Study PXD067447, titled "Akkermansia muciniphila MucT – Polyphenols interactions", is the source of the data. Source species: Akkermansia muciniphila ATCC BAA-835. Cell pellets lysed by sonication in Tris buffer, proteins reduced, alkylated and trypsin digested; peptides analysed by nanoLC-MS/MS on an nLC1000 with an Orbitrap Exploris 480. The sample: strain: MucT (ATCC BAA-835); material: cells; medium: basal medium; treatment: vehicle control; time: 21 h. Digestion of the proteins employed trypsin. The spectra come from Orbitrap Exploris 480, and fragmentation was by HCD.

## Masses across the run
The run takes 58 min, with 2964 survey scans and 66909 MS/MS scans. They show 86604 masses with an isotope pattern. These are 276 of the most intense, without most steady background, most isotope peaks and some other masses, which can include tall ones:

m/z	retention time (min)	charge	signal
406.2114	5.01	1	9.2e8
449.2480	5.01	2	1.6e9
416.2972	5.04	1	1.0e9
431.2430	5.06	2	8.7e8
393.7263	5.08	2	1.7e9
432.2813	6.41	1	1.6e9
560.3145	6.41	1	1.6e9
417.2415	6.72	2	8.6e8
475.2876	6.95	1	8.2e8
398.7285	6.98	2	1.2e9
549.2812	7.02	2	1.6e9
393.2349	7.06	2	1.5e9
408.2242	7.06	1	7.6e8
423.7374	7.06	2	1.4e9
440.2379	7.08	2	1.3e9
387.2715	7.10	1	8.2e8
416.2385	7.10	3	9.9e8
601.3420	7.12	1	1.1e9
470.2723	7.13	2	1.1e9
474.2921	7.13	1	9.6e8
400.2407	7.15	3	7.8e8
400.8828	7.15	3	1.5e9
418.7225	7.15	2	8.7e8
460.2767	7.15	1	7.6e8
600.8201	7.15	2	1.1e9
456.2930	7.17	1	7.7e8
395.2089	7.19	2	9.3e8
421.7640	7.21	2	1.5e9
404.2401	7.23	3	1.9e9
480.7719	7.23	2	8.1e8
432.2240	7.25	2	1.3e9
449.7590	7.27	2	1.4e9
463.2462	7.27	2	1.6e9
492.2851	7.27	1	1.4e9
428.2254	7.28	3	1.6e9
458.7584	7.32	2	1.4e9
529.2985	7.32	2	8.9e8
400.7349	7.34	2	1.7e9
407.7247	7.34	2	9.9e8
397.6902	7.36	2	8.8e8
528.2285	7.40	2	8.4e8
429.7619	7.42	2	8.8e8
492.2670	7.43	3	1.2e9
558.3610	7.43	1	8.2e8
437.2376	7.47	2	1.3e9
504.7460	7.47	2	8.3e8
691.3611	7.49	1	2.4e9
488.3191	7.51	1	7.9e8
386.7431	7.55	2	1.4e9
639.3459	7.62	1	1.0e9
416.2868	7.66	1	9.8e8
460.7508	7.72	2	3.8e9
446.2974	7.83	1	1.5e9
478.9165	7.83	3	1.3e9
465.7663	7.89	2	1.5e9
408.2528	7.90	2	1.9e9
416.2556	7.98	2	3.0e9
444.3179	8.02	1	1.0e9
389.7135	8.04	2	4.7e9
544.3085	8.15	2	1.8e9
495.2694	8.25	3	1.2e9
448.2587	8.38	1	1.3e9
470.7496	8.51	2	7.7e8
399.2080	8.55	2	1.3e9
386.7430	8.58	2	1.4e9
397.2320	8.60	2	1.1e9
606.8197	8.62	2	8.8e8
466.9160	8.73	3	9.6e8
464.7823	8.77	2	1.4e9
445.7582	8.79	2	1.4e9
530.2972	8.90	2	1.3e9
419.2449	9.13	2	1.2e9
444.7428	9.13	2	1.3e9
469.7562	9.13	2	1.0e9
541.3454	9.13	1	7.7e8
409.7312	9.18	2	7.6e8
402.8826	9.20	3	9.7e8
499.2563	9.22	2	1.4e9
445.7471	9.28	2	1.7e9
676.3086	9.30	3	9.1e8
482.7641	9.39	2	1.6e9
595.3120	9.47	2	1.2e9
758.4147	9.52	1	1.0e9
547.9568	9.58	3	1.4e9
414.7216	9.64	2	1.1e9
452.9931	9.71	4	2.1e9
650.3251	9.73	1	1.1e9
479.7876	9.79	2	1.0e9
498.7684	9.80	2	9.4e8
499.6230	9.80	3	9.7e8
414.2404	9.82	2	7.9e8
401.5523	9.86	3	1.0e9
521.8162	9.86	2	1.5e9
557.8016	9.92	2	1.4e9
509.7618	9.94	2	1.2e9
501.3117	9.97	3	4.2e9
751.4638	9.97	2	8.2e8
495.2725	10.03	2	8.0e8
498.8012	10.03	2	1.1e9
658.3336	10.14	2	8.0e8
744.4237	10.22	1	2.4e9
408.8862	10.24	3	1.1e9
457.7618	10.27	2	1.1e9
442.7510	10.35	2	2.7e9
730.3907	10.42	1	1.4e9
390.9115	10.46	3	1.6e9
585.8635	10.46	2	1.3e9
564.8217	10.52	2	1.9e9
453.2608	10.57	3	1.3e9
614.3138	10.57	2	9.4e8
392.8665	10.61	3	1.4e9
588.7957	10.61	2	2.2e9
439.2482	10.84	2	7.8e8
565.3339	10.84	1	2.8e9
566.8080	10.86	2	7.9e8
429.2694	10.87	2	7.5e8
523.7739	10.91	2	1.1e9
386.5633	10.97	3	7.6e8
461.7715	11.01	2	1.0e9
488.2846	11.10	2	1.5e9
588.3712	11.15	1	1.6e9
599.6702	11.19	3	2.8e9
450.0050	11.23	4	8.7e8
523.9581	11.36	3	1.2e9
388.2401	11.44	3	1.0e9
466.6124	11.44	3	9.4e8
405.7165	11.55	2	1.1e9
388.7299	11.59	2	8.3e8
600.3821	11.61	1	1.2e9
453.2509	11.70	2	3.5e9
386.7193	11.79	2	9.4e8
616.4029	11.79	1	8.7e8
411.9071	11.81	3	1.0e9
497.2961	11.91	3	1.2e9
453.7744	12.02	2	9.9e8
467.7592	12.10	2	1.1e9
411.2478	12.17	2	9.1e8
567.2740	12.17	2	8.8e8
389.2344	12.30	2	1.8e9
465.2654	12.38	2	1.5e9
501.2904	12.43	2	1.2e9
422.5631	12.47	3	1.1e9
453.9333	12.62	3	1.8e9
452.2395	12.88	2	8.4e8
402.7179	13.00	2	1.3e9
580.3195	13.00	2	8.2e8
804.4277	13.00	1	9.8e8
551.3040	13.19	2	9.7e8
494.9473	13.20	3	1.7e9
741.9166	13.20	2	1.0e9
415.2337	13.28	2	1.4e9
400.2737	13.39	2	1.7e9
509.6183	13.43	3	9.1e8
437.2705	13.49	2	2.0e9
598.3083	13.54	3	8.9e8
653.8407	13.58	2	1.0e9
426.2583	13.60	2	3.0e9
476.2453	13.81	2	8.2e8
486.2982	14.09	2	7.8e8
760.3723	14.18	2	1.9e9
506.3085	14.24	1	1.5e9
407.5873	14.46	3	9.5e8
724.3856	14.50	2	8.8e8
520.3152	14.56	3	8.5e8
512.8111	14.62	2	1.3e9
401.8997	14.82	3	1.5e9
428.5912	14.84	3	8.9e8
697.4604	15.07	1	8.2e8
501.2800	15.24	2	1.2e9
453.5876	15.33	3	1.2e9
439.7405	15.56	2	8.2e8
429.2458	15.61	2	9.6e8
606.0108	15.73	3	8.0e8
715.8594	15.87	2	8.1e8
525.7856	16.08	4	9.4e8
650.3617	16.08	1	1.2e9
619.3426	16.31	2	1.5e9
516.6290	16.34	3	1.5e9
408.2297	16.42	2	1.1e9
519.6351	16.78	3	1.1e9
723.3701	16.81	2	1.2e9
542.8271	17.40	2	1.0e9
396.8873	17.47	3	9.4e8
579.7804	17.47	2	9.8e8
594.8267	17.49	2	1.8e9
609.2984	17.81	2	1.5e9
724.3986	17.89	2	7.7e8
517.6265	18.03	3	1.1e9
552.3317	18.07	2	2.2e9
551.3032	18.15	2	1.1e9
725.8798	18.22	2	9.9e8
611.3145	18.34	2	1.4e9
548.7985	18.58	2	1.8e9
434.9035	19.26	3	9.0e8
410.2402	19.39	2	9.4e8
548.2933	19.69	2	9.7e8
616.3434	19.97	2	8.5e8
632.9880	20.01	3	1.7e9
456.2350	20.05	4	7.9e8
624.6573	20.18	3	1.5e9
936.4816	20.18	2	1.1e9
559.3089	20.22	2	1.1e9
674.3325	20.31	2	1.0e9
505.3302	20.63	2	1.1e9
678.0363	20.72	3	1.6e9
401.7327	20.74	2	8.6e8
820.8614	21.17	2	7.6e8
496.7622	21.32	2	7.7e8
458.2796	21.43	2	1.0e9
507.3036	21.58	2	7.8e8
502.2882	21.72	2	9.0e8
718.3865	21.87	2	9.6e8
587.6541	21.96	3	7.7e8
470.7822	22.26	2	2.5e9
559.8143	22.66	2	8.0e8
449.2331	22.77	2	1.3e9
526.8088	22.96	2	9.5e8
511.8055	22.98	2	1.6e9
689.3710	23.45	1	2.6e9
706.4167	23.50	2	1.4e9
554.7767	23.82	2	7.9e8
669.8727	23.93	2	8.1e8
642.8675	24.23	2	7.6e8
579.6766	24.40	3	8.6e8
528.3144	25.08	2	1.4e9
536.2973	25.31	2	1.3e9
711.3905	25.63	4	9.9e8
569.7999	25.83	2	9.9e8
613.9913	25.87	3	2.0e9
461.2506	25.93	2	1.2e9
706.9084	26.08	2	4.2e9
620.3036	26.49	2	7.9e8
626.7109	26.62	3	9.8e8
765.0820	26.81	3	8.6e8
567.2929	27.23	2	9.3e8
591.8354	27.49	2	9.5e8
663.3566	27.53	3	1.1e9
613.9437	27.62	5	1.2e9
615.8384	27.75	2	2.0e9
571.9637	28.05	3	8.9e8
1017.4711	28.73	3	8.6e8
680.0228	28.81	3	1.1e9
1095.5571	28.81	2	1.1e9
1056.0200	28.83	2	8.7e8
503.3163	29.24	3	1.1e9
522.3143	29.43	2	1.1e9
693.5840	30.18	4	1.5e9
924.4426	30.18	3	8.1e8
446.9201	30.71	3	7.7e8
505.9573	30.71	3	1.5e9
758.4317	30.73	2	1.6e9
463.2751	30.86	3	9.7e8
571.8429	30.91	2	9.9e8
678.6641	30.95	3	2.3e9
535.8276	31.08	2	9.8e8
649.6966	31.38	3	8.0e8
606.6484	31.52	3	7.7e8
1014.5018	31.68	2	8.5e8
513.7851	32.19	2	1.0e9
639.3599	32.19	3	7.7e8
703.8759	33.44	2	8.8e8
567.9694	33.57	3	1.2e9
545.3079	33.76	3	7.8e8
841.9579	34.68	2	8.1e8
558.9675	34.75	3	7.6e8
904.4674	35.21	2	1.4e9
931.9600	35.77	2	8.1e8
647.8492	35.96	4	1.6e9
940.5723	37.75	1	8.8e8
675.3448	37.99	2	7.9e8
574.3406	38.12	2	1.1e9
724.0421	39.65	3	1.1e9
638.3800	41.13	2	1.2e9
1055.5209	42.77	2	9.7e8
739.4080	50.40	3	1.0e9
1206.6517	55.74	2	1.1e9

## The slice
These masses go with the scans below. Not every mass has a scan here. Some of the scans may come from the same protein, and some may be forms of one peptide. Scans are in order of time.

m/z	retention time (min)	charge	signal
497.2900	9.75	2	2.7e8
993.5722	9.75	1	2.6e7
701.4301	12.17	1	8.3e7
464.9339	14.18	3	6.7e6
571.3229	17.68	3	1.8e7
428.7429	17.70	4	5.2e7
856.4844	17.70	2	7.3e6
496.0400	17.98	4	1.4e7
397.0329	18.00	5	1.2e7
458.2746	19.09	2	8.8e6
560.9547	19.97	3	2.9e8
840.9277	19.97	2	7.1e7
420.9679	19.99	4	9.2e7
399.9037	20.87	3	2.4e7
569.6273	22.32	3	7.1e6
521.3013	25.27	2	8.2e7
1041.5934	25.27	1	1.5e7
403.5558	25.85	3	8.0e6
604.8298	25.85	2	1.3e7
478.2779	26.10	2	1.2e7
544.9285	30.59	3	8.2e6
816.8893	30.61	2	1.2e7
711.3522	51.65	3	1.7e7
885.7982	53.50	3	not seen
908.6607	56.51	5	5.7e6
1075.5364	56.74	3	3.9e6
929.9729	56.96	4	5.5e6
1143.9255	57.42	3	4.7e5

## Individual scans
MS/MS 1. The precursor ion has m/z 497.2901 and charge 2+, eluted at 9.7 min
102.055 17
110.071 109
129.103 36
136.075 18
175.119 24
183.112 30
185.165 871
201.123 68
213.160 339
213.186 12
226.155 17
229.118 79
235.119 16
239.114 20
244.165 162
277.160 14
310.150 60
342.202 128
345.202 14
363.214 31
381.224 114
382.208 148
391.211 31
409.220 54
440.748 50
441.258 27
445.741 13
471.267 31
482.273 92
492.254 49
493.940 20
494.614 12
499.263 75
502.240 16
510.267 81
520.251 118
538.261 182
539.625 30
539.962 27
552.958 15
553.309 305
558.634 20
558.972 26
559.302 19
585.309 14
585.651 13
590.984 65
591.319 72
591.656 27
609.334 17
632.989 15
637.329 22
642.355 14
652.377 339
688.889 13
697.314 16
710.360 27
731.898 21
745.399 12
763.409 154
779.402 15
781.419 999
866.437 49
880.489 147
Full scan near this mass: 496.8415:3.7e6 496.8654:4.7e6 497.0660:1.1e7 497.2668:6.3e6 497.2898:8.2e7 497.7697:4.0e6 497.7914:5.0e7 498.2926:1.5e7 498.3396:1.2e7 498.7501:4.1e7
Fragment assignments: 244.165 is y2, 381.224 is y3, 482.273 is y4, 553.309 is y5, 277.160 is y5++, 652.377 is y6, 781.419 is y7, 391.211 is y7++, 880.489 is y8, 440.748 is y8++, 213.160 is b2, 342.202 is b3, 129.103 is y1-H2O, 226.155 is y2-H2O, 363.214 is y3-H2O, 763.409 is y7-H2O, 382.208 is y7-H2O++, 185.165 is a2, 201.123 is VE-CO internal, 229.118 is VE internal, 235.119 is HP internal, 239.114 is TH internal, 310.150 is ATH internal, 409.220 is VATH internal, 102.055 is immonium E, 110.071 is immonium H
Interpretation: LVEVATHPK (prob. 0.99)
Protein: Type II secretion system protein E (Amuc_1586, B2ULL9)

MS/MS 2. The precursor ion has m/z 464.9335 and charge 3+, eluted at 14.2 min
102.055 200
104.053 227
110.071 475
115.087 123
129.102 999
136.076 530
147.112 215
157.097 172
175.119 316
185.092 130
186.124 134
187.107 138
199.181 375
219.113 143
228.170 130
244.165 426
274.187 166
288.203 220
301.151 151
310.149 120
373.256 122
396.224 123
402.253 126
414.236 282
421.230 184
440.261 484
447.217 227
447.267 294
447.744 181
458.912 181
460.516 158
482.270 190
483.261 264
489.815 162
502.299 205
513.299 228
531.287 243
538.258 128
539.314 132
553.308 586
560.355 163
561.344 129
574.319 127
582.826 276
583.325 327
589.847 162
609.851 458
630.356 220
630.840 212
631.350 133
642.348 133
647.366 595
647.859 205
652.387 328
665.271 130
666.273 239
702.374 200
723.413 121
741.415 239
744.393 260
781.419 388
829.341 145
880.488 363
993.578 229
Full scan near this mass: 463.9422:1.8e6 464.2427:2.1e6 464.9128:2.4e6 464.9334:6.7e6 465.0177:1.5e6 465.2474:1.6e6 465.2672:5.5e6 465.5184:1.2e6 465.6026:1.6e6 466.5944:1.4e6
Relative to scan 1, the neutral mass is about 399.21 Da heavier. The peaks in common include scan 1's y2, y4, y5, y6, y7 and y8. Moved by the same mass: scan 1's b3 to 741.415 (b7 here).
Fragment assignments: 147.112 is y1, 244.165 is y2, 482.270 is y4, 553.308 is y5, 652.387 is y6, 781.419 is y7, 880.488 is y8, 993.578 is y9, 561.344 is y10++, 589.847 is y11++, 647.366 is y12++, 513.299 is b5, 741.415 is b7, 129.102 is y1-H2O, 723.413 is b7-H2O, 447.267 is b9-H2O++, 447.744 is b9-NH3++, 187.107 is a2, 301.151 is DGK internal, 310.149 is ATH internal, 414.236 is DGKL internal, 102.055 is immonium E, 110.071 is immonium H
Interpretation: VDGKLVEVATHPK (prob. 0.99)
Protein: Type II secretion system protein E (Amuc_1586, B2ULL9)

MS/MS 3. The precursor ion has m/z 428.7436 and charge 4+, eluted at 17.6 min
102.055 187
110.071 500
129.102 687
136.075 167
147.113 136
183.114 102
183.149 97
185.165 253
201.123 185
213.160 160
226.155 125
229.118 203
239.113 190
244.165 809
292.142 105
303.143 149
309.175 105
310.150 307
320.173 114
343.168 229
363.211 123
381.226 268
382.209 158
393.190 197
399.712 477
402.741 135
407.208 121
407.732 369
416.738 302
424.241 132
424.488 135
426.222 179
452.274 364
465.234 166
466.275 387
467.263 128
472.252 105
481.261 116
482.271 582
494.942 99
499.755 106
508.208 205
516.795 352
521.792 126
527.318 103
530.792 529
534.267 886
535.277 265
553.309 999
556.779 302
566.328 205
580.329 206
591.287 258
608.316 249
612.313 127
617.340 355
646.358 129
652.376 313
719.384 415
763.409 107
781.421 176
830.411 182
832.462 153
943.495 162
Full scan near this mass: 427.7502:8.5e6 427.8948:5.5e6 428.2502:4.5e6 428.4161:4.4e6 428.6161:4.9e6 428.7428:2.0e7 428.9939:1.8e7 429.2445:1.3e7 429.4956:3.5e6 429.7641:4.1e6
Relative to scan 2, the neutral mass is about 319.17 Da heavier. The peaks in common include scan 2's y1, y2, y4, y5, y6 and y7. Moved by the same mass: scan 2's b5 to 832.462 (b7 here).
Fragment assignments: 147.113 is y1, 244.165 is y2, 381.226 is y3, 482.271 is y4, 553.309 is y5, 652.376 is y6, 781.421 is y7, 320.173 is b2, 534.267 is b4, 591.287 is b5, 719.384 is b6, 832.462 is b7, 416.738 is b7++, 466.275 is b8++, 530.792 is b9++, 580.329 is b10++, 129.102 is y1-H2O, 226.155 is y2-H2O, 763.409 is y7-H2O, 382.209 is y7-H2O++, 303.143 is b2-NH3, 407.732 is b7-H2O++, 521.792 is b9-H2O++, 424.241 is precursor-H2O++++, 424.488 is precursor-NH3++++, 185.165 is LV-CO internal, 201.123 is VE-CO internal, 213.160 is LV internal, 229.118 is VE internal, 239.113 is TH internal, 292.142 is ATH-H2O internal, 310.150 is ATH internal, 102.055 is immonium E, 110.071 is immonium H, 136.075 is immonium Y
Interpretation: YRVDGKLVEVATHPK (prob. 0.99)
Protein: Type II secretion system protein E (Amuc_1586, B2ULL9)

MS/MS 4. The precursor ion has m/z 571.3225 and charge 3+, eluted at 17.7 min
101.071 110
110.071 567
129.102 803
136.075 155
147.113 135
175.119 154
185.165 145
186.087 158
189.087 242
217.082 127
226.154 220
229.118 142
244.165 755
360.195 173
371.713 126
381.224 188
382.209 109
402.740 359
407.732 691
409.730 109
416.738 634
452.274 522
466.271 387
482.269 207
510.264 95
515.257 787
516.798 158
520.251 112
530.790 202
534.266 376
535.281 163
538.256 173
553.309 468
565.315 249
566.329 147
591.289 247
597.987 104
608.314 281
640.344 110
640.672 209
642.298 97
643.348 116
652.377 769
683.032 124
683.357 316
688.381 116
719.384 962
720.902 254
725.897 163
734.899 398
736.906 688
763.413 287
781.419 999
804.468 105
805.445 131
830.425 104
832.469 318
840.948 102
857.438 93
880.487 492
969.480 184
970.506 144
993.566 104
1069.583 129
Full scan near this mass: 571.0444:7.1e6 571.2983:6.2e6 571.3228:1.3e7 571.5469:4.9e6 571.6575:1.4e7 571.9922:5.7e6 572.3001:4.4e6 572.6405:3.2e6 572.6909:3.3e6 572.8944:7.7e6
Same neutral mass as scan 3, at another charge and at about the same time. Shared peaks include that scan's b9++, y1, y2, y3, y4, y5, y6 and y7.
Fragment assignments: 147.113 is y1, 244.165 is y2, 381.224 is y3, 482.269 is y4, 553.309 is y5, 652.377 is y6, 781.419 is y7, 880.487 is y8, 993.566 is y9, 534.266 is b4, 591.289 is b5, 719.384 is b6, 360.195 is b6++, 832.469 is b7, 416.738 is b7++, 466.271 is b8++, 530.790 is b9++, 734.899 is b13++, 129.102 is y1-H2O, 226.154 is y2-H2O, 763.413 is y7-H2O, 382.209 is y7-H2O++, 688.381 is y13-NH3++, 407.732 is b7-H2O++, 725.897 is b13-H2O++, 804.468 is a7, 565.315 is precursor-H2O+++, 229.118 is VE internal, 110.071 is immonium H, 136.075 is immonium Y
Interpretation: YRVDGKLVEVATHPK (prob. 0.99)
Protein: Type II secretion system protein E (Amuc_1586, B2ULL9)
Looks chimeric with: GQYGHVVIDVKPNER (3+), giving 175.119 is y1, 186.087 is b2, 515.257 is y4, 642.298 is b6, 643.348 is y5, 969.480 is b9

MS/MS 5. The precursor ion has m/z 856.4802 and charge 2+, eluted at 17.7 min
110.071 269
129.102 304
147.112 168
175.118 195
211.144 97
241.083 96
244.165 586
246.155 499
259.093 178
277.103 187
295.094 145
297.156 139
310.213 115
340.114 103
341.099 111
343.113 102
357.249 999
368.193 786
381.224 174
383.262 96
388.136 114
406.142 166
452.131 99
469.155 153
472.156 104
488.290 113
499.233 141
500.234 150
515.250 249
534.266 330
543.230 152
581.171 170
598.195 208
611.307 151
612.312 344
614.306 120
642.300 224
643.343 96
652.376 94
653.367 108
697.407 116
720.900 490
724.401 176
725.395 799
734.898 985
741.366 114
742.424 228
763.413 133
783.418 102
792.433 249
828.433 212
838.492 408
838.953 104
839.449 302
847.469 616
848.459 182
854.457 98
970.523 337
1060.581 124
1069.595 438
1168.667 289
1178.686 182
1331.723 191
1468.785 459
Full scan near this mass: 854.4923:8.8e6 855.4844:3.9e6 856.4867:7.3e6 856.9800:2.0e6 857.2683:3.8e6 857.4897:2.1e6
The same neutral mass as scan 4, at another charge and at about the same time. The peaks in common include that scan's b4, b13++, y1, y2, y3 and y6.
Fragment assignments: 147.112 is y1, 244.165 is y2, 381.224 is y3, 652.376 is y6, 1178.686 is y11, 534.266 is b4, 1060.581 is b9, 1331.723 is b12, 1468.785 is b13, 734.898 is b13++, 783.418 is b14++, 129.102 is y1-H2O, 763.413 is y7-H2O, 847.469 is precursor-H2O++, 110.071 is immonium H
Interpretation: YRVDGKLVEVATHPK (prob. 0.90)
Protein: Type II secretion system protein E (Amuc_1586, B2ULL9)

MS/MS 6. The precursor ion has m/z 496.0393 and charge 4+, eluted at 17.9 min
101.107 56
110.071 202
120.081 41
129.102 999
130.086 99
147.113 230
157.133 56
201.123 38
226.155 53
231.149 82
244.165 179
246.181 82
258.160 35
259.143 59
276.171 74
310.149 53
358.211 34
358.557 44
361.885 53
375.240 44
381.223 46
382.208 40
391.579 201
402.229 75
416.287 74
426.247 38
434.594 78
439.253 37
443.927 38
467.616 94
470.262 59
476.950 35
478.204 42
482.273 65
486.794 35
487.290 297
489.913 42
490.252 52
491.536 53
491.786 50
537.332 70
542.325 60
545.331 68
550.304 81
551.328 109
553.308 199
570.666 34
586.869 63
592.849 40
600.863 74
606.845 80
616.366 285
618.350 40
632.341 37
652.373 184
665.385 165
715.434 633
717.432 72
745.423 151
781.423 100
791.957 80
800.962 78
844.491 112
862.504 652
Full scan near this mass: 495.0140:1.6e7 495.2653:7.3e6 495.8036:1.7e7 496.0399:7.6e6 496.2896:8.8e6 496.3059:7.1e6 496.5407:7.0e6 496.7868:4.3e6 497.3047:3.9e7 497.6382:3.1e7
Relative to scan 5, the neutral mass is about 269.18 Da heavier. Recurring here: scan 5's y1, y2, y3 and y6.
Fragment assignments: 147.113 is y1, 244.165 is y2, 381.223 is y3, 482.273 is y4, 553.308 is y5, 652.373 is y6, 781.423 is y7, 402.229 is b6++, 551.328 is b9++, 600.863 is b10++, 665.385 is b11++, 443.927 is b11+++, 476.950 is b12+++, 800.962 is b14++, 129.102 is y1-H2O, 130.086 is y1-NH3, 226.155 is y2-H2O, 382.208 is y7-H2O++, 542.325 is b9-H2O++, 791.957 is b14-H2O++, 491.536 is precursor-H2O++++, 491.786 is precursor-NH3++++, 310.149 is ATH internal, 101.107 is immonium K, 110.071 is immonium H
Interpretation: IRYRVDGKLVEVATHPK (prob. 0.99)
Protein: Type II secretion system protein E (Amuc_1586, B2ULL9)
Looks chimeric with: KFVAEGLVK (2+), giving 246.181 is y2, 276.171 is b2, 375.240 is b3, 416.287 is y4, 545.331 is y5, 616.366 is y6, 632.341 is b6, 715.434 is y7, 745.423 is b7, 844.491 is b8, 862.504 is y8

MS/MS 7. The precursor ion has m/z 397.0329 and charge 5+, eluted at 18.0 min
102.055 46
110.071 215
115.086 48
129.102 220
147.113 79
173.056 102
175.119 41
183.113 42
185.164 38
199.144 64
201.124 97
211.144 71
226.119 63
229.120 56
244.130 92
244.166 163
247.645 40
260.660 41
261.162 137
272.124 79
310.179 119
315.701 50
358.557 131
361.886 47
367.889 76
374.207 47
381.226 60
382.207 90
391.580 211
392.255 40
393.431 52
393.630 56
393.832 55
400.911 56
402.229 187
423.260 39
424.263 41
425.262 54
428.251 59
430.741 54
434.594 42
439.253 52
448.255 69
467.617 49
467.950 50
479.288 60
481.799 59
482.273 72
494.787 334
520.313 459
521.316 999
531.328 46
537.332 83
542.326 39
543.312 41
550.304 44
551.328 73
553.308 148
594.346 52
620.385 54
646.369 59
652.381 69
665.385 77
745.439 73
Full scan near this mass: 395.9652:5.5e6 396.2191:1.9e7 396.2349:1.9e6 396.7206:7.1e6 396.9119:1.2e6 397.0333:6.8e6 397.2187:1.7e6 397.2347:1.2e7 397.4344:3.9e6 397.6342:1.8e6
The same neutral mass as scan 6, in a different charge state and at about the same time. Shared peaks include scan 6's b9++, b11++, y1, y2, y3, y4, y5 and y6.
Fragment assignments: 147.113 is y1, 244.166 is y2, 381.226 is y3, 482.273 is y4, 553.308 is y5, 652.381 is y6, 402.229 is b6++, 430.741 is b7++, 494.787 is b8++, 551.328 is b9++, 367.889 is b9+++, 400.911 is b10+++, 665.385 is b11++, 129.102 is y1-H2O, 382.207 is y7-H2O++, 542.326 is b9-H2O++, 393.431 is precursor-H2O^5, 393.630 is precursor-NH3^5, 272.124 is VDG internal, 102.055 is immonium E, 110.071 is immonium H, 393.832 is precursor-NH3^5 iso1
Interpretation: IRYRVDGKLVEVATHPK (prob. 0.99)
Protein: Type II secretion system protein E (Amuc_1586, B2ULL9)

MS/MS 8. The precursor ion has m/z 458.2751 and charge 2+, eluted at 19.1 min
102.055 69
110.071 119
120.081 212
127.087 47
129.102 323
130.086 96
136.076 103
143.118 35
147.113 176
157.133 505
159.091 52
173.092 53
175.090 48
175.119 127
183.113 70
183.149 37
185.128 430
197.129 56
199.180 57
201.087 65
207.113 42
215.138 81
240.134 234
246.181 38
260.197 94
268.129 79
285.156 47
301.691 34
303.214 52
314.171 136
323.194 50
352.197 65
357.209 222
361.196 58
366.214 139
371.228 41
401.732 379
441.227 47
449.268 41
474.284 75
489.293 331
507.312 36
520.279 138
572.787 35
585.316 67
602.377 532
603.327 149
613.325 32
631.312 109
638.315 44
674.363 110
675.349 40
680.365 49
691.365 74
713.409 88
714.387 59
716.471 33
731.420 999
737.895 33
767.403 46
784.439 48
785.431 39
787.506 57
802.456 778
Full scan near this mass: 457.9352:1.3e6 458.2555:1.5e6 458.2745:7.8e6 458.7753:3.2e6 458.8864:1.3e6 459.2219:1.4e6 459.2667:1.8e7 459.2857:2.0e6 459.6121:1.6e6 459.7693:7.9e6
Fragment assignments: 147.113 is y1, 303.214 is y2, 489.293 is y3, 602.377 is y4, 301.691 is y4++, 731.420 is y5, 366.214 is y5++, 802.456 is y6, 401.732 is y6++, 185.128 is b2, 314.171 is b3, 129.102 is y1-H2O, 130.086 is y1-NH3, 713.409 is y5-H2O, 714.387 is y5-NH3, 357.209 is y5-H2O++, 784.439 is y6-H2O, 785.431 is y6-NH3, 157.133 is a2, 449.268 is precursor-H2O++, 173.092 is AE-CO internal, 201.087 is AE internal, 585.316 is ELWR internal, 102.055 is immonium E, 159.091 is immonium W
Interpretation: LAELWRK (prob. 0.95)
Protein: Esterase/lipase-like protein (Amuc_0519, B2UNY7)

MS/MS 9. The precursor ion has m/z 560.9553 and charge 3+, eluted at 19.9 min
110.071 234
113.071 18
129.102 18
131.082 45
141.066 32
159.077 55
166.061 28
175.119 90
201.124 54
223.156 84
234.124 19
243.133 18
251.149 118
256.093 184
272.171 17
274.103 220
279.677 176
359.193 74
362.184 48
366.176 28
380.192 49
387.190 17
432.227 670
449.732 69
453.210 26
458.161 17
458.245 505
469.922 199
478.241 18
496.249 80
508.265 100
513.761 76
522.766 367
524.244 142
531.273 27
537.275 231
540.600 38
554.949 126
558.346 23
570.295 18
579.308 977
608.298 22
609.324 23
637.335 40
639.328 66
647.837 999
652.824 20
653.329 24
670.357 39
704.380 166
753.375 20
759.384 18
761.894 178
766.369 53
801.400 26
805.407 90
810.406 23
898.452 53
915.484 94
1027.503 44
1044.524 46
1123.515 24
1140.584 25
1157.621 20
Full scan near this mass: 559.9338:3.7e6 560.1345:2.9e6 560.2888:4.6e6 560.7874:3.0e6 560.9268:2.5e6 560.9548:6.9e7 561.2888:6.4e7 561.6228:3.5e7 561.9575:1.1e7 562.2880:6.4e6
Fragment assignments: 175.119 is y1, 558.346 is y4, 279.677 is y4++, 915.484 is y7, 458.245 is y7++, 1044.524 is y8, 522.766 is y8++, 579.308 is y9++, 647.837 is y10++, 704.380 is y11++, 469.922 is y11+++, 761.894 is y12++, 508.265 is y12+++, 805.407 is y13++, 537.275 is y13+++, 159.077 is b2, 274.103 is b3, 387.190 is b4, 524.244 is b5, 637.335 is b6, 766.369 is b7, 1123.515 is b10, 670.357 is y5-NH3, 801.400 is y6-NH3, 898.452 is y7-NH3, 449.732 is y7-NH3++, 1027.503 is y8-NH3, 513.761 is y8-H2O++, 1140.584 is y9-NH3, 639.328 is y10-NH3++, 753.375 is y12-NH3++, 141.066 is b2-H2O, 256.093 is b3-H2O, 131.082 is a2, 359.193 is a4, 496.249 is a5, 554.949 is precursor-H2O+++, 223.156 is IH-CO internal, 243.133 is IE internal, 251.149 is IH internal, 362.184 is HIE-H2O internal, 366.176 is DIH internal, 380.192 is HIE internal, 453.210 is SDIH internal, 110.071 is immonium H
Interpretation: ASDIHIEPMENRLR (prob. 0.99)
Protein: Type II secretion system protein E (Amuc_1586, B2ULL9)

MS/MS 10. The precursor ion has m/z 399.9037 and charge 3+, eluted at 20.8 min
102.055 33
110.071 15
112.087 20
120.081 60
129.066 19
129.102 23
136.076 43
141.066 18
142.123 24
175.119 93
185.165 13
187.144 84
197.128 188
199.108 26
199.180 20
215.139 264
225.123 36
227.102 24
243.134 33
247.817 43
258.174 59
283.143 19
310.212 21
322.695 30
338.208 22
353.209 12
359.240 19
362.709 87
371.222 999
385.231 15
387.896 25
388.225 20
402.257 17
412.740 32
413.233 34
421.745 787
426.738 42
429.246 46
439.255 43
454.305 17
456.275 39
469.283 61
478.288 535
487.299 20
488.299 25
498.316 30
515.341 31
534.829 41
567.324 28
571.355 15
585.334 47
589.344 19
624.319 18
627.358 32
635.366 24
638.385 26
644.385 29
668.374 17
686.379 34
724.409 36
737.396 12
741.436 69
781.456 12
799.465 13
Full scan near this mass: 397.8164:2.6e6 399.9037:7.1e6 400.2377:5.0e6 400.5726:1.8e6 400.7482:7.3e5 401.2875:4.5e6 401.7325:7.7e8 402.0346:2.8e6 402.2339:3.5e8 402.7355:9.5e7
Fragment assignments: 175.119 is y1, 402.257 is y3, 515.341 is y4, 258.174 is y4++, 644.385 is y5, 322.695 is y5++, 741.436 is y6, 371.222 is y6++, 421.745 is y7++, 478.288 is y8++, 534.829 is y9++, 243.134 is b2, 385.231 is y3-NH3, 498.316 is y4-NH3, 627.358 is y5-NH3, 724.409 is y6-NH3, 362.709 is y6-NH3++, 412.740 is y7-H2O++, 413.233 is y7-NH3++, 469.283 is y8-H2O++, 225.123 is b2-H2O, 338.208 is b3-H2O, 439.255 is b4-H2O, 102.055 is a1, 215.139 is a2, 199.108 is TP internal, 227.102 is PE internal, 567.324 is PELAR internal, 112.087 is immonium R-NH3
Interpretation: ELITPELARR (prob. 0.99)
Protein: Type II secretion system protein E (Amuc_1586, B2ULL9)

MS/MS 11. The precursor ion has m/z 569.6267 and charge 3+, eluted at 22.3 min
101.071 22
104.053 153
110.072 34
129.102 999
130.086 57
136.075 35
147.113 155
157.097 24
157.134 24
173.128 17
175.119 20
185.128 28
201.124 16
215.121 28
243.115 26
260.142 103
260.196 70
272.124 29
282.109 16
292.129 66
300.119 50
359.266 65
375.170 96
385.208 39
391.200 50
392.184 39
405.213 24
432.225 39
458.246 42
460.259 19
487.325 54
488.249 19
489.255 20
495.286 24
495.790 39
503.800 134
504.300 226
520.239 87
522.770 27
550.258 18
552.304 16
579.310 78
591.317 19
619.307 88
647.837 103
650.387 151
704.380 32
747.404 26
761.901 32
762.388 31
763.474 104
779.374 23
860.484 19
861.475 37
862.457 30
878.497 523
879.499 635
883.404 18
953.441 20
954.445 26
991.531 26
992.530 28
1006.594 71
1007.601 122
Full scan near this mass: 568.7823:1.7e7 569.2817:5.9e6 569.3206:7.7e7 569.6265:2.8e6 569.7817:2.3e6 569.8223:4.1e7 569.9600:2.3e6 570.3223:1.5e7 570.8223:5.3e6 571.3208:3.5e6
Fragment assignments: 175.119 is y1, 458.246 is y7++, 522.770 is y8++, 579.310 is y9++, 647.837 is y10++, 704.380 is y11++, 761.901 is y12++, 300.119 is b3, 550.258 is b5, 282.109 is b3-H2O, 157.097 is a2, 272.124 is a3, 104.053 is immonium M, 110.072 is immonium H
Interpretation: (+26)-ASDIHIEPMENRLR (prob. 0.35)
Protein: Type II secretion system protein E (Amuc_1586, B2ULL9), if the peptide is right

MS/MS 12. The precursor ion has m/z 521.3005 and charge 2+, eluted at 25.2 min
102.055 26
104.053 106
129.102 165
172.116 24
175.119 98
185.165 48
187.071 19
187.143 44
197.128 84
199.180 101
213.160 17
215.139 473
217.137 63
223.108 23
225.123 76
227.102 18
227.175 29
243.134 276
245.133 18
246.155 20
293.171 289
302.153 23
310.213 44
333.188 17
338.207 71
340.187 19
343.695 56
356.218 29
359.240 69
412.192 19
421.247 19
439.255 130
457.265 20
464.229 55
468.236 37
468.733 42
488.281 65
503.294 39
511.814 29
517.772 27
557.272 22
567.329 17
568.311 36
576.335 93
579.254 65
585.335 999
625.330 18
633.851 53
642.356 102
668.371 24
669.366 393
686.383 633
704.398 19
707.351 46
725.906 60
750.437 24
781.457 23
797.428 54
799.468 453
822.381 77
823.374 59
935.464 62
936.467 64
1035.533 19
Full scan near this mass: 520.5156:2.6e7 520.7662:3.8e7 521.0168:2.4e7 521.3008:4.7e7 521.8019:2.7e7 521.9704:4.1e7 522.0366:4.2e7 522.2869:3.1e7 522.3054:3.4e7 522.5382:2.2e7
Against scan 10, the neutral mass is about 156.10 Da lighter. The peaks in common include that scan's b2 and y1. Moved by the same mass, divided by the ion's charge: that scan's y3 to 246.155 (y2 here), y4 to 359.240 (y3 here), y5 to 488.281 (y4 here), y6 to 585.335 (y5 here), y6++ to 293.171 (y5++ here).
Fragment assignments: 175.119 is y1, 246.155 is y2, 359.240 is y3, 488.281 is y4, 585.335 is y5, 293.171 is y5++, 686.383 is y6, 343.695 is y6++, 799.468 is y7, 243.134 is b2, 356.218 is b3, 457.265 is b4, 567.329 is y5-H2O, 568.311 is y5-NH3, 668.371 is y6-H2O, 781.457 is y7-H2O, 225.123 is b2-H2O, 338.207 is b3-H2O, 439.255 is b4-H2O, 102.055 is a1, 215.139 is a2, 199.180 is LI-CO internal, 227.102 is PE internal, 227.175 is LI internal, 340.187 is PEL internal
Interpretation: ELITPELAR (prob. 0.99)
Protein: Type II secretion system protein E (Amuc_1586, B2ULL9)
Looks chimeric with: MIKGEGQGMLVLDKDMSAR (4+), giving 245.133 is b2, 333.188 is y3, 464.229 is y4, 579.254 is y5, 707.351 is y6, 822.381 is y7, 935.464 is y8

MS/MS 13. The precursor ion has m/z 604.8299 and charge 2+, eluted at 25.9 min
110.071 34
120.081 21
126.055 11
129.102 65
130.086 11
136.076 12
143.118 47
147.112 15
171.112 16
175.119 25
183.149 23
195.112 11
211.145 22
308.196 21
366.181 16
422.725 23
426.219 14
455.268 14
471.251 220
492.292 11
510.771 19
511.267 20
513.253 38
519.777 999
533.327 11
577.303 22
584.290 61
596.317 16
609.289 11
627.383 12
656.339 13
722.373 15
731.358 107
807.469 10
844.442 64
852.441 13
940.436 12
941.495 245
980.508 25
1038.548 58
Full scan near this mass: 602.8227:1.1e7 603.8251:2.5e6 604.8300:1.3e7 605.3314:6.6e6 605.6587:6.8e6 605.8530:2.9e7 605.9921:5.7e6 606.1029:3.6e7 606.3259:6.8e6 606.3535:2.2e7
Fragment assignments: 175.119 is y1, 426.219 is y4, 513.253 is y5, 584.290 is y6, 731.358 is y7, 366.181 is y7++, 844.442 is y8, 422.725 is y8++, 941.495 is y9, 471.251 is y9++, 1038.548 is y10, 519.777 is y10++, 171.112 is b2, 510.771 is y10-H2O++, 511.267 is y10-NH3++, 143.118 is a2, 596.317 is precursor-NH3++, 183.149 is LP-CO internal, 195.112 is PP internal, 211.145 is LP internal, 308.196 is LPP internal, 455.268 is PPLF internal, 110.071 is immonium H, 120.081 is immonium F
Interpretation: GLPPLFASHGGR (prob. 0.99)
Protein: Esterase/lipase-like protein (Amuc_0519, B2UNY7)

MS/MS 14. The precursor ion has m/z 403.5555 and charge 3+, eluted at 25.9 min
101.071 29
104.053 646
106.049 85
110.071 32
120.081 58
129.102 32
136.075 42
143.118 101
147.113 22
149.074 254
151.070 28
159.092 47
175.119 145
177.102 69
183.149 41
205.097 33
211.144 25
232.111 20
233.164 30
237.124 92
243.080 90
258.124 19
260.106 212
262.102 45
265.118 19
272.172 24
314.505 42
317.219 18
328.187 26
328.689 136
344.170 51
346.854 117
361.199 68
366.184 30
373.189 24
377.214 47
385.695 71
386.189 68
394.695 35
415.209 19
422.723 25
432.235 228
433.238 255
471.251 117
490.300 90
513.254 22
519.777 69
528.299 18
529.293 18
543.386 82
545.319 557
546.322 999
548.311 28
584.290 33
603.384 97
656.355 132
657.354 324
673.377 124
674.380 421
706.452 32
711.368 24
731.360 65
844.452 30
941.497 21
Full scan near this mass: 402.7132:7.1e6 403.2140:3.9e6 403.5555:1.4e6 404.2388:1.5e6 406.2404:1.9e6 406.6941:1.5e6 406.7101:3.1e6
Same neutral mass as scan 13, at another charge and at about the same time. The peaks in common include scan 13's y6, y7, y7++, y8, y8++, y9, y9++ and y10++.
Fragment assignments: 175.119 is y1, 513.254 is y5, 584.290 is y6, 731.360 is y7, 366.184 is y7++, 844.452 is y8, 422.723 is y8++, 941.497 is y9, 471.251 is y9++, 314.505 is y9+++, 519.777 is y10++, 346.854 is y10+++, 205.097 is y4-NH3++, 143.118 is a2, 110.071 is immonium H, 120.081 is immonium F
Interpretation: GLPPLFASHGGR (prob. 0.90)
Protein: Esterase/lipase-like protein (Amuc_0519, B2UNY7)

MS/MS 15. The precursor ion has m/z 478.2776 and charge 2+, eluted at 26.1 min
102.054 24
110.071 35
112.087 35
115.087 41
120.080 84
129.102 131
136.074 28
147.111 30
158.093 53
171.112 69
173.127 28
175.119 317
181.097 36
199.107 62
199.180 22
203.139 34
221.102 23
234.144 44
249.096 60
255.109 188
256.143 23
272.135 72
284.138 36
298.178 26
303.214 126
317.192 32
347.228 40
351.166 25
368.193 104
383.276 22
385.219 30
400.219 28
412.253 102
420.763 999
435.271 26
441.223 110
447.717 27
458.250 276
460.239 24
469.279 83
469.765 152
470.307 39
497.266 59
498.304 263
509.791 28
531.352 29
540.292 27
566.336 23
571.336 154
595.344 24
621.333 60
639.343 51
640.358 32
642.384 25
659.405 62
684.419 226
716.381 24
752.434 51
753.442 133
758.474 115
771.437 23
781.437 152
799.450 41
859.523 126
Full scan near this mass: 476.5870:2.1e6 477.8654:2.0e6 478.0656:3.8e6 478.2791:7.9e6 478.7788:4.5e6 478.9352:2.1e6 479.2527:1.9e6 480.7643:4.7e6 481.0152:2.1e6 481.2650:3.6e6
Fragment assignments: 175.119 is y1, 458.250 is y3, 571.336 is y4, 684.419 is y5, 420.763 is y6++, 272.135 is b2, 385.219 is b3, 498.304 is b4, 298.178 is b5++, 781.437 is b6, 158.093 is y1-NH3, 441.223 is y3-NH3, 412.253 is y6-NH3++, 255.109 is b2-NH3, 368.193 is b3-NH3, 470.307 is a4, 753.442 is a6, 469.765 is precursor-NH3++, 256.143 is PW-CO internal, 284.138 is PW internal, 383.276 is RLL internal, 112.087 is immonium R-NH3
Interpretation: DRLLPWR (prob. 0.99)
Protein: Esterase/lipase-like protein (Amuc_0519, B2UNY7)

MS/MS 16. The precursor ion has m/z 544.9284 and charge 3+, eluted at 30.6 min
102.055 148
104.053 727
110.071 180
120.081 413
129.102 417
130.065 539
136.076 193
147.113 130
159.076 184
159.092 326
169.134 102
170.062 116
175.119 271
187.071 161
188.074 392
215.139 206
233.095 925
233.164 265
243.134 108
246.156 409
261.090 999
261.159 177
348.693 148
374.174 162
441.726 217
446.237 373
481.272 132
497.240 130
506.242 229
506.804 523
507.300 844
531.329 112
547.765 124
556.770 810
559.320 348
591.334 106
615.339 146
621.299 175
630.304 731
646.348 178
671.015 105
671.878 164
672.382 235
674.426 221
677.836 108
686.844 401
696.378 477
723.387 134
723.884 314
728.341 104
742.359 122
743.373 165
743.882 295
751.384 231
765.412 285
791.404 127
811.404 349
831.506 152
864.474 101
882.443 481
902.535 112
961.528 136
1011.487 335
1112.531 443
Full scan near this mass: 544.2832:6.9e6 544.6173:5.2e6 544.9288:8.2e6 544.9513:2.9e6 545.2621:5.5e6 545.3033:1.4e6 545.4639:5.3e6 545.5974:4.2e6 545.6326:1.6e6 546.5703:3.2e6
Fragment assignments: 175.119 is y1, 246.156 is y2, 446.237 is y4, 559.320 is y5, 696.378 is y6, 348.693 is y6++, 811.404 is y7, 882.443 is y8, 441.726 is y8++, 1011.487 is y9, 506.242 is y9++, 1112.531 is y10, 556.770 is y10++, 630.304 is y11++, 686.844 is y12++, 261.090 is b2, 374.174 is b3, 497.240 is y9-H2O++, 547.765 is y10-H2O++, 621.299 is y11-H2O++, 677.836 is y12-H2O++, 742.359 is y13-H2O++, 233.095 is a2, 159.076 is AD-CO internal, 187.071 is AD internal, 215.139 is EL-CO internal, 233.164 is LF-CO internal, 243.134 is EL internal, 261.159 is LF internal, 102.055 is immonium E, 104.053 is immonium M, 110.071 is immonium H, 120.081 is immonium F
Interpretation: MELFTEADHLAEAR (prob. 0.99)
Protein: Esterase/lipase-like protein (Amuc_0519, B2UNY7)

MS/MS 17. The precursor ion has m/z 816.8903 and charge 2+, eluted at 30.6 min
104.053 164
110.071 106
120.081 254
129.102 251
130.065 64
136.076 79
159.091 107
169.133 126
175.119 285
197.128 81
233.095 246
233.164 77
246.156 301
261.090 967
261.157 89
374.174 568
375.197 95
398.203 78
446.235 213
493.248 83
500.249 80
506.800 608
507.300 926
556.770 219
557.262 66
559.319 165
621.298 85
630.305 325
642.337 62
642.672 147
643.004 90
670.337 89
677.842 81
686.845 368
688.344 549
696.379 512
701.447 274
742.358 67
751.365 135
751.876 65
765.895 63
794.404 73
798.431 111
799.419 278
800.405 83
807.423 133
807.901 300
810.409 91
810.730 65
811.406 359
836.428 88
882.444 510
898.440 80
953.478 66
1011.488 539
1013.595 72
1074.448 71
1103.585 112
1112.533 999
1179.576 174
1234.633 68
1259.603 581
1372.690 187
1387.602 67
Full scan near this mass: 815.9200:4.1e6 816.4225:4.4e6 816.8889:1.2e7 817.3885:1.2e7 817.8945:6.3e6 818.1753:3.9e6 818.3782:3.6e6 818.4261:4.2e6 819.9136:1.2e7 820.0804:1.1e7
Same neutral mass as scan 16, at another charge and at about the same time. The peaks in common include scan 16's y6, y7, y8, y9, y10, y10++, y11++ and y12++.
Fragment assignments: 175.119 is y1, 246.156 is y2, 375.197 is y3, 446.235 is y4, 559.319 is y5, 696.379 is y6, 811.406 is y7, 882.444 is y8, 1011.488 is y9, 1112.533 is y10, 556.770 is y10++, 1259.603 is y11, 630.305 is y11++, 1372.690 is y12, 686.845 is y12++, 751.365 is y13++, 261.090 is b2, 374.174 is b3, 1074.448 is b9, 621.298 is y11-H2O++, 677.842 is y12-H2O++, 742.358 is y13-H2O++, 233.095 is a2, 104.053 is immonium M, 110.071 is immonium H, 120.081 is immonium F
Interpretation: MELFTEADHLAEAR (prob. 0.99)
Protein: Esterase/lipase-like protein (Amuc_0519, B2UNY7)

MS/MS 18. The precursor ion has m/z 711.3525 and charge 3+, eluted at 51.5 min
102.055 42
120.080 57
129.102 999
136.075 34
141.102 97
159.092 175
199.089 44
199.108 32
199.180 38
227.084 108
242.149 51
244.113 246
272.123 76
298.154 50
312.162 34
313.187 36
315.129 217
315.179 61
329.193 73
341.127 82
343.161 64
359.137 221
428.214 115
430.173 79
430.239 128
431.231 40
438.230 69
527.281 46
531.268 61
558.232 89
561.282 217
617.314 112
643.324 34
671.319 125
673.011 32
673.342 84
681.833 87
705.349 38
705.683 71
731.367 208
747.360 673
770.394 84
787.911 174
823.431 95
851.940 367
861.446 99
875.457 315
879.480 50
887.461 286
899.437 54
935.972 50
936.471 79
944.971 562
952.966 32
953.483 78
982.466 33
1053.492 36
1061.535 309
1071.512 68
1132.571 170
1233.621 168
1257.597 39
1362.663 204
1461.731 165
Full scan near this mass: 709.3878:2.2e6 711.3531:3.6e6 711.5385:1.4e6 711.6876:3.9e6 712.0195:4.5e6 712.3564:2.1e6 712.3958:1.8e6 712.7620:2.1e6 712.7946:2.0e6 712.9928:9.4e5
Fragment assignments: no ion series assigned
Interpretation: unknown

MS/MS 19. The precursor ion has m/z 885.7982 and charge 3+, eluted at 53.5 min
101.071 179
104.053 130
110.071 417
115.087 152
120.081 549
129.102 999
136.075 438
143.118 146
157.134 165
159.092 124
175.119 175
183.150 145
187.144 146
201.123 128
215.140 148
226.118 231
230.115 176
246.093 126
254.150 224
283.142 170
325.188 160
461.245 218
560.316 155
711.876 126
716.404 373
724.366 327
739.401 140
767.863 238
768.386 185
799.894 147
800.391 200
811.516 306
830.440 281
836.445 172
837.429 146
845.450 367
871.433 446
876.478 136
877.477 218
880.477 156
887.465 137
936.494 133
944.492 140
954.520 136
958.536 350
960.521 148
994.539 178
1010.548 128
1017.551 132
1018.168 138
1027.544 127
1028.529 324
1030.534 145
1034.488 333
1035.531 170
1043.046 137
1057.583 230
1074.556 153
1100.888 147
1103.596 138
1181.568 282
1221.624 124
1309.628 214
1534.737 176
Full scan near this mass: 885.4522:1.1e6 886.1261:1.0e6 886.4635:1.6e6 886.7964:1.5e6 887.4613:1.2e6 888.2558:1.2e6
Fragment assignments: no ion series assigned
Interpretation: no reliable match

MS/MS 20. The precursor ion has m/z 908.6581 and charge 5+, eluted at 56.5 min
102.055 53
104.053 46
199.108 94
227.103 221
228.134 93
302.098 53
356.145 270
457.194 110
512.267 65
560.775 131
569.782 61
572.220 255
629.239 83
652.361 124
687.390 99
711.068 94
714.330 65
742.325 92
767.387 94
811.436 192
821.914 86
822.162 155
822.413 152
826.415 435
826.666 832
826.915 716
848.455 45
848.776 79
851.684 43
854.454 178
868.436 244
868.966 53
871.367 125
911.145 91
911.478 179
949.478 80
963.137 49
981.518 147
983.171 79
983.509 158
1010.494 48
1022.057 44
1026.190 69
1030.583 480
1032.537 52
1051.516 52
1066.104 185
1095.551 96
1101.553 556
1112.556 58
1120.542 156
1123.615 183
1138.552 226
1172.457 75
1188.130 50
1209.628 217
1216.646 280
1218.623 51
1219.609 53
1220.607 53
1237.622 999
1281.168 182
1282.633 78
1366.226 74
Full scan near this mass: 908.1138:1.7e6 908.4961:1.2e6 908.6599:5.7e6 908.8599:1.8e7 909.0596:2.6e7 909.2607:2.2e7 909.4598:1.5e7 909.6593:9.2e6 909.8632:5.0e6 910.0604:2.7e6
Fragment assignments: 652.361 is y5, 767.387 is y6, 868.436 is y7, 981.518 is y8, 1112.556 is y9, 868.966 is y14++, 1030.583 is y17++, 687.390 is y17+++, 1066.104 is y18++, 711.068 is y18+++, 1123.615 is y19++, 1188.130 is y20++, 1216.646 is y21++, 811.436 is y21+++, 1281.168 is y22++, 854.454 is y22+++, 1366.226 is y24++, 911.145 is y24+++, 949.478 is y25+++, 983.171 is y26+++, 1026.190 is y27+++, 1101.553 is y29+++, 228.134 is b2, 1051.516 is b8, 1138.552 is b9, 569.782 is b9++, 1237.622 is b10, 1022.057 is y17-NH3++, 1120.542 is b9-H2O, 560.775 is b9-H2O++, 1219.609 is b10-H2O, 1220.607 is b10-NH3, 1209.628 is a10, 199.108 is PE-CO internal, 227.103 is PE internal, 302.098 is GED internal, 356.145 is PEE internal, 457.194 is PEET internal, 572.220 is PEETD internal, 629.239 is PEETDG internal, 102.055 is immonium E, 104.053 is immonium M, 911.478 is y24+++ iso1, 983.509 is y26+++ iso1
Interpretation: LNEFYRDLSVPEETDGLEGEDAPIIRLVQQMLTDAFKMR (prob. 0.99)
Protein: Type II secretion system protein E (Amuc_1586, B2ULL9)

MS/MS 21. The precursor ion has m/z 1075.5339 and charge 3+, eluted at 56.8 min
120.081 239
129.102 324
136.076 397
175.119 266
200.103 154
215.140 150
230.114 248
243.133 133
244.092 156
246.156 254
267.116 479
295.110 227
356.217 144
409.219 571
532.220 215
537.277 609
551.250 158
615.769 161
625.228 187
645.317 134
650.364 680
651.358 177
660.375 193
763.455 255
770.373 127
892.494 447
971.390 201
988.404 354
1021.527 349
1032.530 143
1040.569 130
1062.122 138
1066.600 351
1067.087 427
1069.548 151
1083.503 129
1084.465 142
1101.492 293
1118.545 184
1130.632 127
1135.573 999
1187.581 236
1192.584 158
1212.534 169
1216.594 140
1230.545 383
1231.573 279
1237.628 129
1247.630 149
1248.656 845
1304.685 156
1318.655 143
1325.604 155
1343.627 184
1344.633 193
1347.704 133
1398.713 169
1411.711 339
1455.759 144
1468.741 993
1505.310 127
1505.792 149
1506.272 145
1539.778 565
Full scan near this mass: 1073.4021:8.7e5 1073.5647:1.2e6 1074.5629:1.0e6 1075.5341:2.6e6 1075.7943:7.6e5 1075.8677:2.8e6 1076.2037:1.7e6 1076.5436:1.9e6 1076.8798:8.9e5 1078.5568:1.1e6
Fragment assignments: 175.119 is y1, 246.156 is y2, 409.219 is y3, 537.277 is y4, 650.364 is y5, 763.455 is y6, 892.494 is y7, 1021.527 is y8, 1135.573 is y9, 1248.656 is y10, 1411.711 is y11, 1468.741 is y12, 1539.778 is y13, 295.110 is b2, 625.228 is b5, 988.404 is b8, 1101.492 is b9, 1230.545 is b10, 1343.627 is b11, 1118.545 is y9-NH3, 971.390 is b8-NH3, 1084.465 is b9-NH3, 1212.534 is b10-H2O, 1325.604 is b11-H2O, 267.116 is a2, 200.103 is QA internal, 215.140 is LT internal, 230.114 is TQ internal, 243.133 is IE internal, 244.092 is NE internal, 356.217 is LIE internal, 136.076 is immonium Y, 1344.633 is b11 iso1
Interpretation: MYSNESYLIELLTQAGYLNEEILQYAR (prob. 0.99)
Protein: Type II secretion system protein E (Amuc_1586, B2ULL9)

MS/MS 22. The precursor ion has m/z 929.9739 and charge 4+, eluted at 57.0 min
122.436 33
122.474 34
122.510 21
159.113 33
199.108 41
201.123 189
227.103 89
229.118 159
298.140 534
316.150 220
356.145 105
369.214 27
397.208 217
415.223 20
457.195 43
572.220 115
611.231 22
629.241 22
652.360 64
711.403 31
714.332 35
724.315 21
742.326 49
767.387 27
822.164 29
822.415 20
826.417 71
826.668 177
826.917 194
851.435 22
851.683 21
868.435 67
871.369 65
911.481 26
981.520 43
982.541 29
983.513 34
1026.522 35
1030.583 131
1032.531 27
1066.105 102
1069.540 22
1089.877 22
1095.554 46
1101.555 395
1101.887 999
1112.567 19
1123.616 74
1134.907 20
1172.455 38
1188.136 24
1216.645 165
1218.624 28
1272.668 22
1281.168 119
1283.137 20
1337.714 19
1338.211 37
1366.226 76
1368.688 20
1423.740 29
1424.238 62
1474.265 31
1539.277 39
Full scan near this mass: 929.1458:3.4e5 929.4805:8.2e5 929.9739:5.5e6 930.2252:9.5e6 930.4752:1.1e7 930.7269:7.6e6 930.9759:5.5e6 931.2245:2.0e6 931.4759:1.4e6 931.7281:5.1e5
Compared with scan 20, this peptide measures about 822.39 Da lighter. Shared peaks include that scan's y17++, y18++, y19++, y20++, y21++, y22++, y24++ and y29+++.
Fragment assignments: 652.360 is y5, 767.387 is y6, 868.435 is y7, 981.520 is y8, 1112.567 is y9, 1368.688 is y11, 1030.583 is y17++, 1066.105 is y18++, 1123.616 is y19++, 1188.136 is y20++, 1216.645 is y21++, 1281.168 is y22++, 1337.714 is y23++, 1366.226 is y24++, 1423.740 is y25++, 1474.265 is y26++, 1101.555 is y29+++, 229.118 is b2, 316.150 is b3, 415.223 is b4, 1095.554 is y9-NH3, 1272.668 is y22-NH3++, 298.140 is b3-H2O, 397.208 is b4-H2O, 201.123 is a2, 199.108 is PE-CO internal, 227.103 is PE internal, 356.145 is PEE internal, 457.195 is PEET internal, 572.220 is PEETD internal, 629.241 is PEETDG internal, 1101.887 is y29+++ iso1, 1338.211 is y23++ iso1, 1424.238 is y25++ iso1
Interpretation: DLSVPEETDGLEGEDAPIIRLVQQMLTDAFKMR (prob. 0.99)
Protein: Type II secretion system protein E (Amuc_1586, B2ULL9)

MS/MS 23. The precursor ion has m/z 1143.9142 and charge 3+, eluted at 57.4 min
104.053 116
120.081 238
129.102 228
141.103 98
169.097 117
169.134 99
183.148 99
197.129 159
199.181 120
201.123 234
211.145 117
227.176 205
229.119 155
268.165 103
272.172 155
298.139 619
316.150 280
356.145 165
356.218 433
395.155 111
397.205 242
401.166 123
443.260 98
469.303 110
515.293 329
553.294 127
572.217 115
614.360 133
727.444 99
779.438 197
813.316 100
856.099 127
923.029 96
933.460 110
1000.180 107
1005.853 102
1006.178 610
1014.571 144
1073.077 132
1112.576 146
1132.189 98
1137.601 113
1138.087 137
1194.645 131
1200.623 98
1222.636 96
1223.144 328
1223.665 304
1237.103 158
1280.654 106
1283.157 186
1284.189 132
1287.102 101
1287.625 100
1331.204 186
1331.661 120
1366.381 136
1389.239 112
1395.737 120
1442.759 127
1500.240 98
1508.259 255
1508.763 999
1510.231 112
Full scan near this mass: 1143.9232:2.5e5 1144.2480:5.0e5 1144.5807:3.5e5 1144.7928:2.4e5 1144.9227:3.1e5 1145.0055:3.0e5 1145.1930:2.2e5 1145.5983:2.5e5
Relative to scan 22, the neutral mass is about 287.15 Da lighter. Shared peaks include that scan's b2 and b3. Shifted by that mass, divided by the ion's charge: that scan's y21++ to 1073.077 (y19++ here), y22++ to 1137.601 (y20++ here), y24++ to 1222.636 (y22++ here).
Fragment assignments: 1073.077 is y19++, 1137.601 is y20++, 1222.636 is y22++, 1508.259 is y27++, 229.119 is b2, 316.150 is b3, 129.102 is y1-H2O, 298.139 is b3-H2O, 397.205 is b4-H2O, 201.123 is a2, 356.145 is PEE internal, 572.217 is PEETD internal, 104.053 is immonium M, 120.081 is immonium F
Interpretation: DLSVPEETDGLEGEDAPIIRLVQQMLTDAFK (prob. 0.60)
Protein: Type II secretion system protein E (Amuc_1586, B2ULL9), if the peptide is right

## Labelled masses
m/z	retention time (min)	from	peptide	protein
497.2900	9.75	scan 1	LVEVATHPK	Type II secretion system protein E (B2ULL9)
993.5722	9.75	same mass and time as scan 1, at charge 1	LVEVATHPK	Type II secretion system protein E (B2ULL9)
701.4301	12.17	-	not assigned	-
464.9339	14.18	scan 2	VDGKLVEVATHPK	Type II secretion system protein E (B2ULL9)
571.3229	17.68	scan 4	YRVDGKLVEVATHPK	Type II secretion system protein E (B2ULL9)
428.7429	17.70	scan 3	YRVDGKLVEVATHPK	Type II secretion system protein E (B2ULL9)
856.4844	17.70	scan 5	YRVDGKLVEVATHPK	Type II secretion system protein E (B2ULL9)
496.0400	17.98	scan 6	IRYRVDGKLVEVATHPK	Type II secretion system protein E (B2ULL9)
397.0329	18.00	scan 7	IRYRVDGKLVEVATHPK	Type II secretion system protein E (B2ULL9)
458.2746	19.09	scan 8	LAELWRK	Esterase/lipase-like protein (B2UNY7)
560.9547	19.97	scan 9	ASDIHIEPMENRLR	Type II secretion system protein E (B2ULL9)
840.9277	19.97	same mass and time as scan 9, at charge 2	ASDIHIEPMENRLR	Type II secretion system protein E (B2ULL9)
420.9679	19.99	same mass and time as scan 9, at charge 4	ASDIHIEPMENRLR	Type II secretion system protein E (B2ULL9)
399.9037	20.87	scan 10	ELITPELARR	Type II secretion system protein E (B2ULL9)
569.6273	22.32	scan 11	(+26)-ASDIHIEPMENRLR (only a guess)	Type II secretion system protein E (B2ULL9), if the peptide is right
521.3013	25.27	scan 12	ELITPELAR	Type II secretion system protein E (B2ULL9)
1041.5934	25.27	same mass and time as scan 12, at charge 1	ELITPELAR	Type II secretion system protein E (B2ULL9)
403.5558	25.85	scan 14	GLPPLFASHGGR	Esterase/lipase-like protein (B2UNY7)
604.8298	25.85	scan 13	GLPPLFASHGGR	Esterase/lipase-like protein (B2UNY7)
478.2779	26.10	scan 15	DRLLPWR	Esterase/lipase-like protein (B2UNY7)
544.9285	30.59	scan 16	MELFTEADHLAEAR	Esterase/lipase-like protein (B2UNY7)
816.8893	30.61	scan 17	MELFTEADHLAEAR	Esterase/lipase-like protein (B2UNY7)
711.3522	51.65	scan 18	not assigned	-
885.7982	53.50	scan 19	not assigned	-
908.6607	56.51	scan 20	LNEFYRDLSVPEETDGLEGEDAPIIRLVQQMLTDAFKMR	Type II secretion system protein E (B2ULL9)
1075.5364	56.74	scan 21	MYSNESYLIELLTQAGYLNEEILQYAR	Type II secretion system protein E (B2ULL9)
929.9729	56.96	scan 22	DLSVPEETDGLEGEDAPIIRLVQQMLTDAFKMR	Type II secretion system protein E (B2ULL9)
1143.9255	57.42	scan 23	DLSVPEETDGLEGEDAPIIRLVQQMLTDAFK (uncertain)	Type II secretion system protein E (B2ULL9), if the peptide is right

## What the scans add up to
- Scans 1, 2, 3, 4, 5, 6, 7, 9, 10, 12, 20, 21 and 22: 10 peptides of Type II secretion system protein E (Amuc_1586, B2ULL9). These scans cover residues 1-27, 77-86 and 137-206 of its 546 residues. Scans 11 and 23 may belong here too.
- Scans 8, 13, 14, 15, 16 and 17: 4 peptides of Esterase/lipase-like protein (Amuc_0519, B2UNY7). These scans cover residues 1-14, 206-224 and 229-235 of its 291 residues.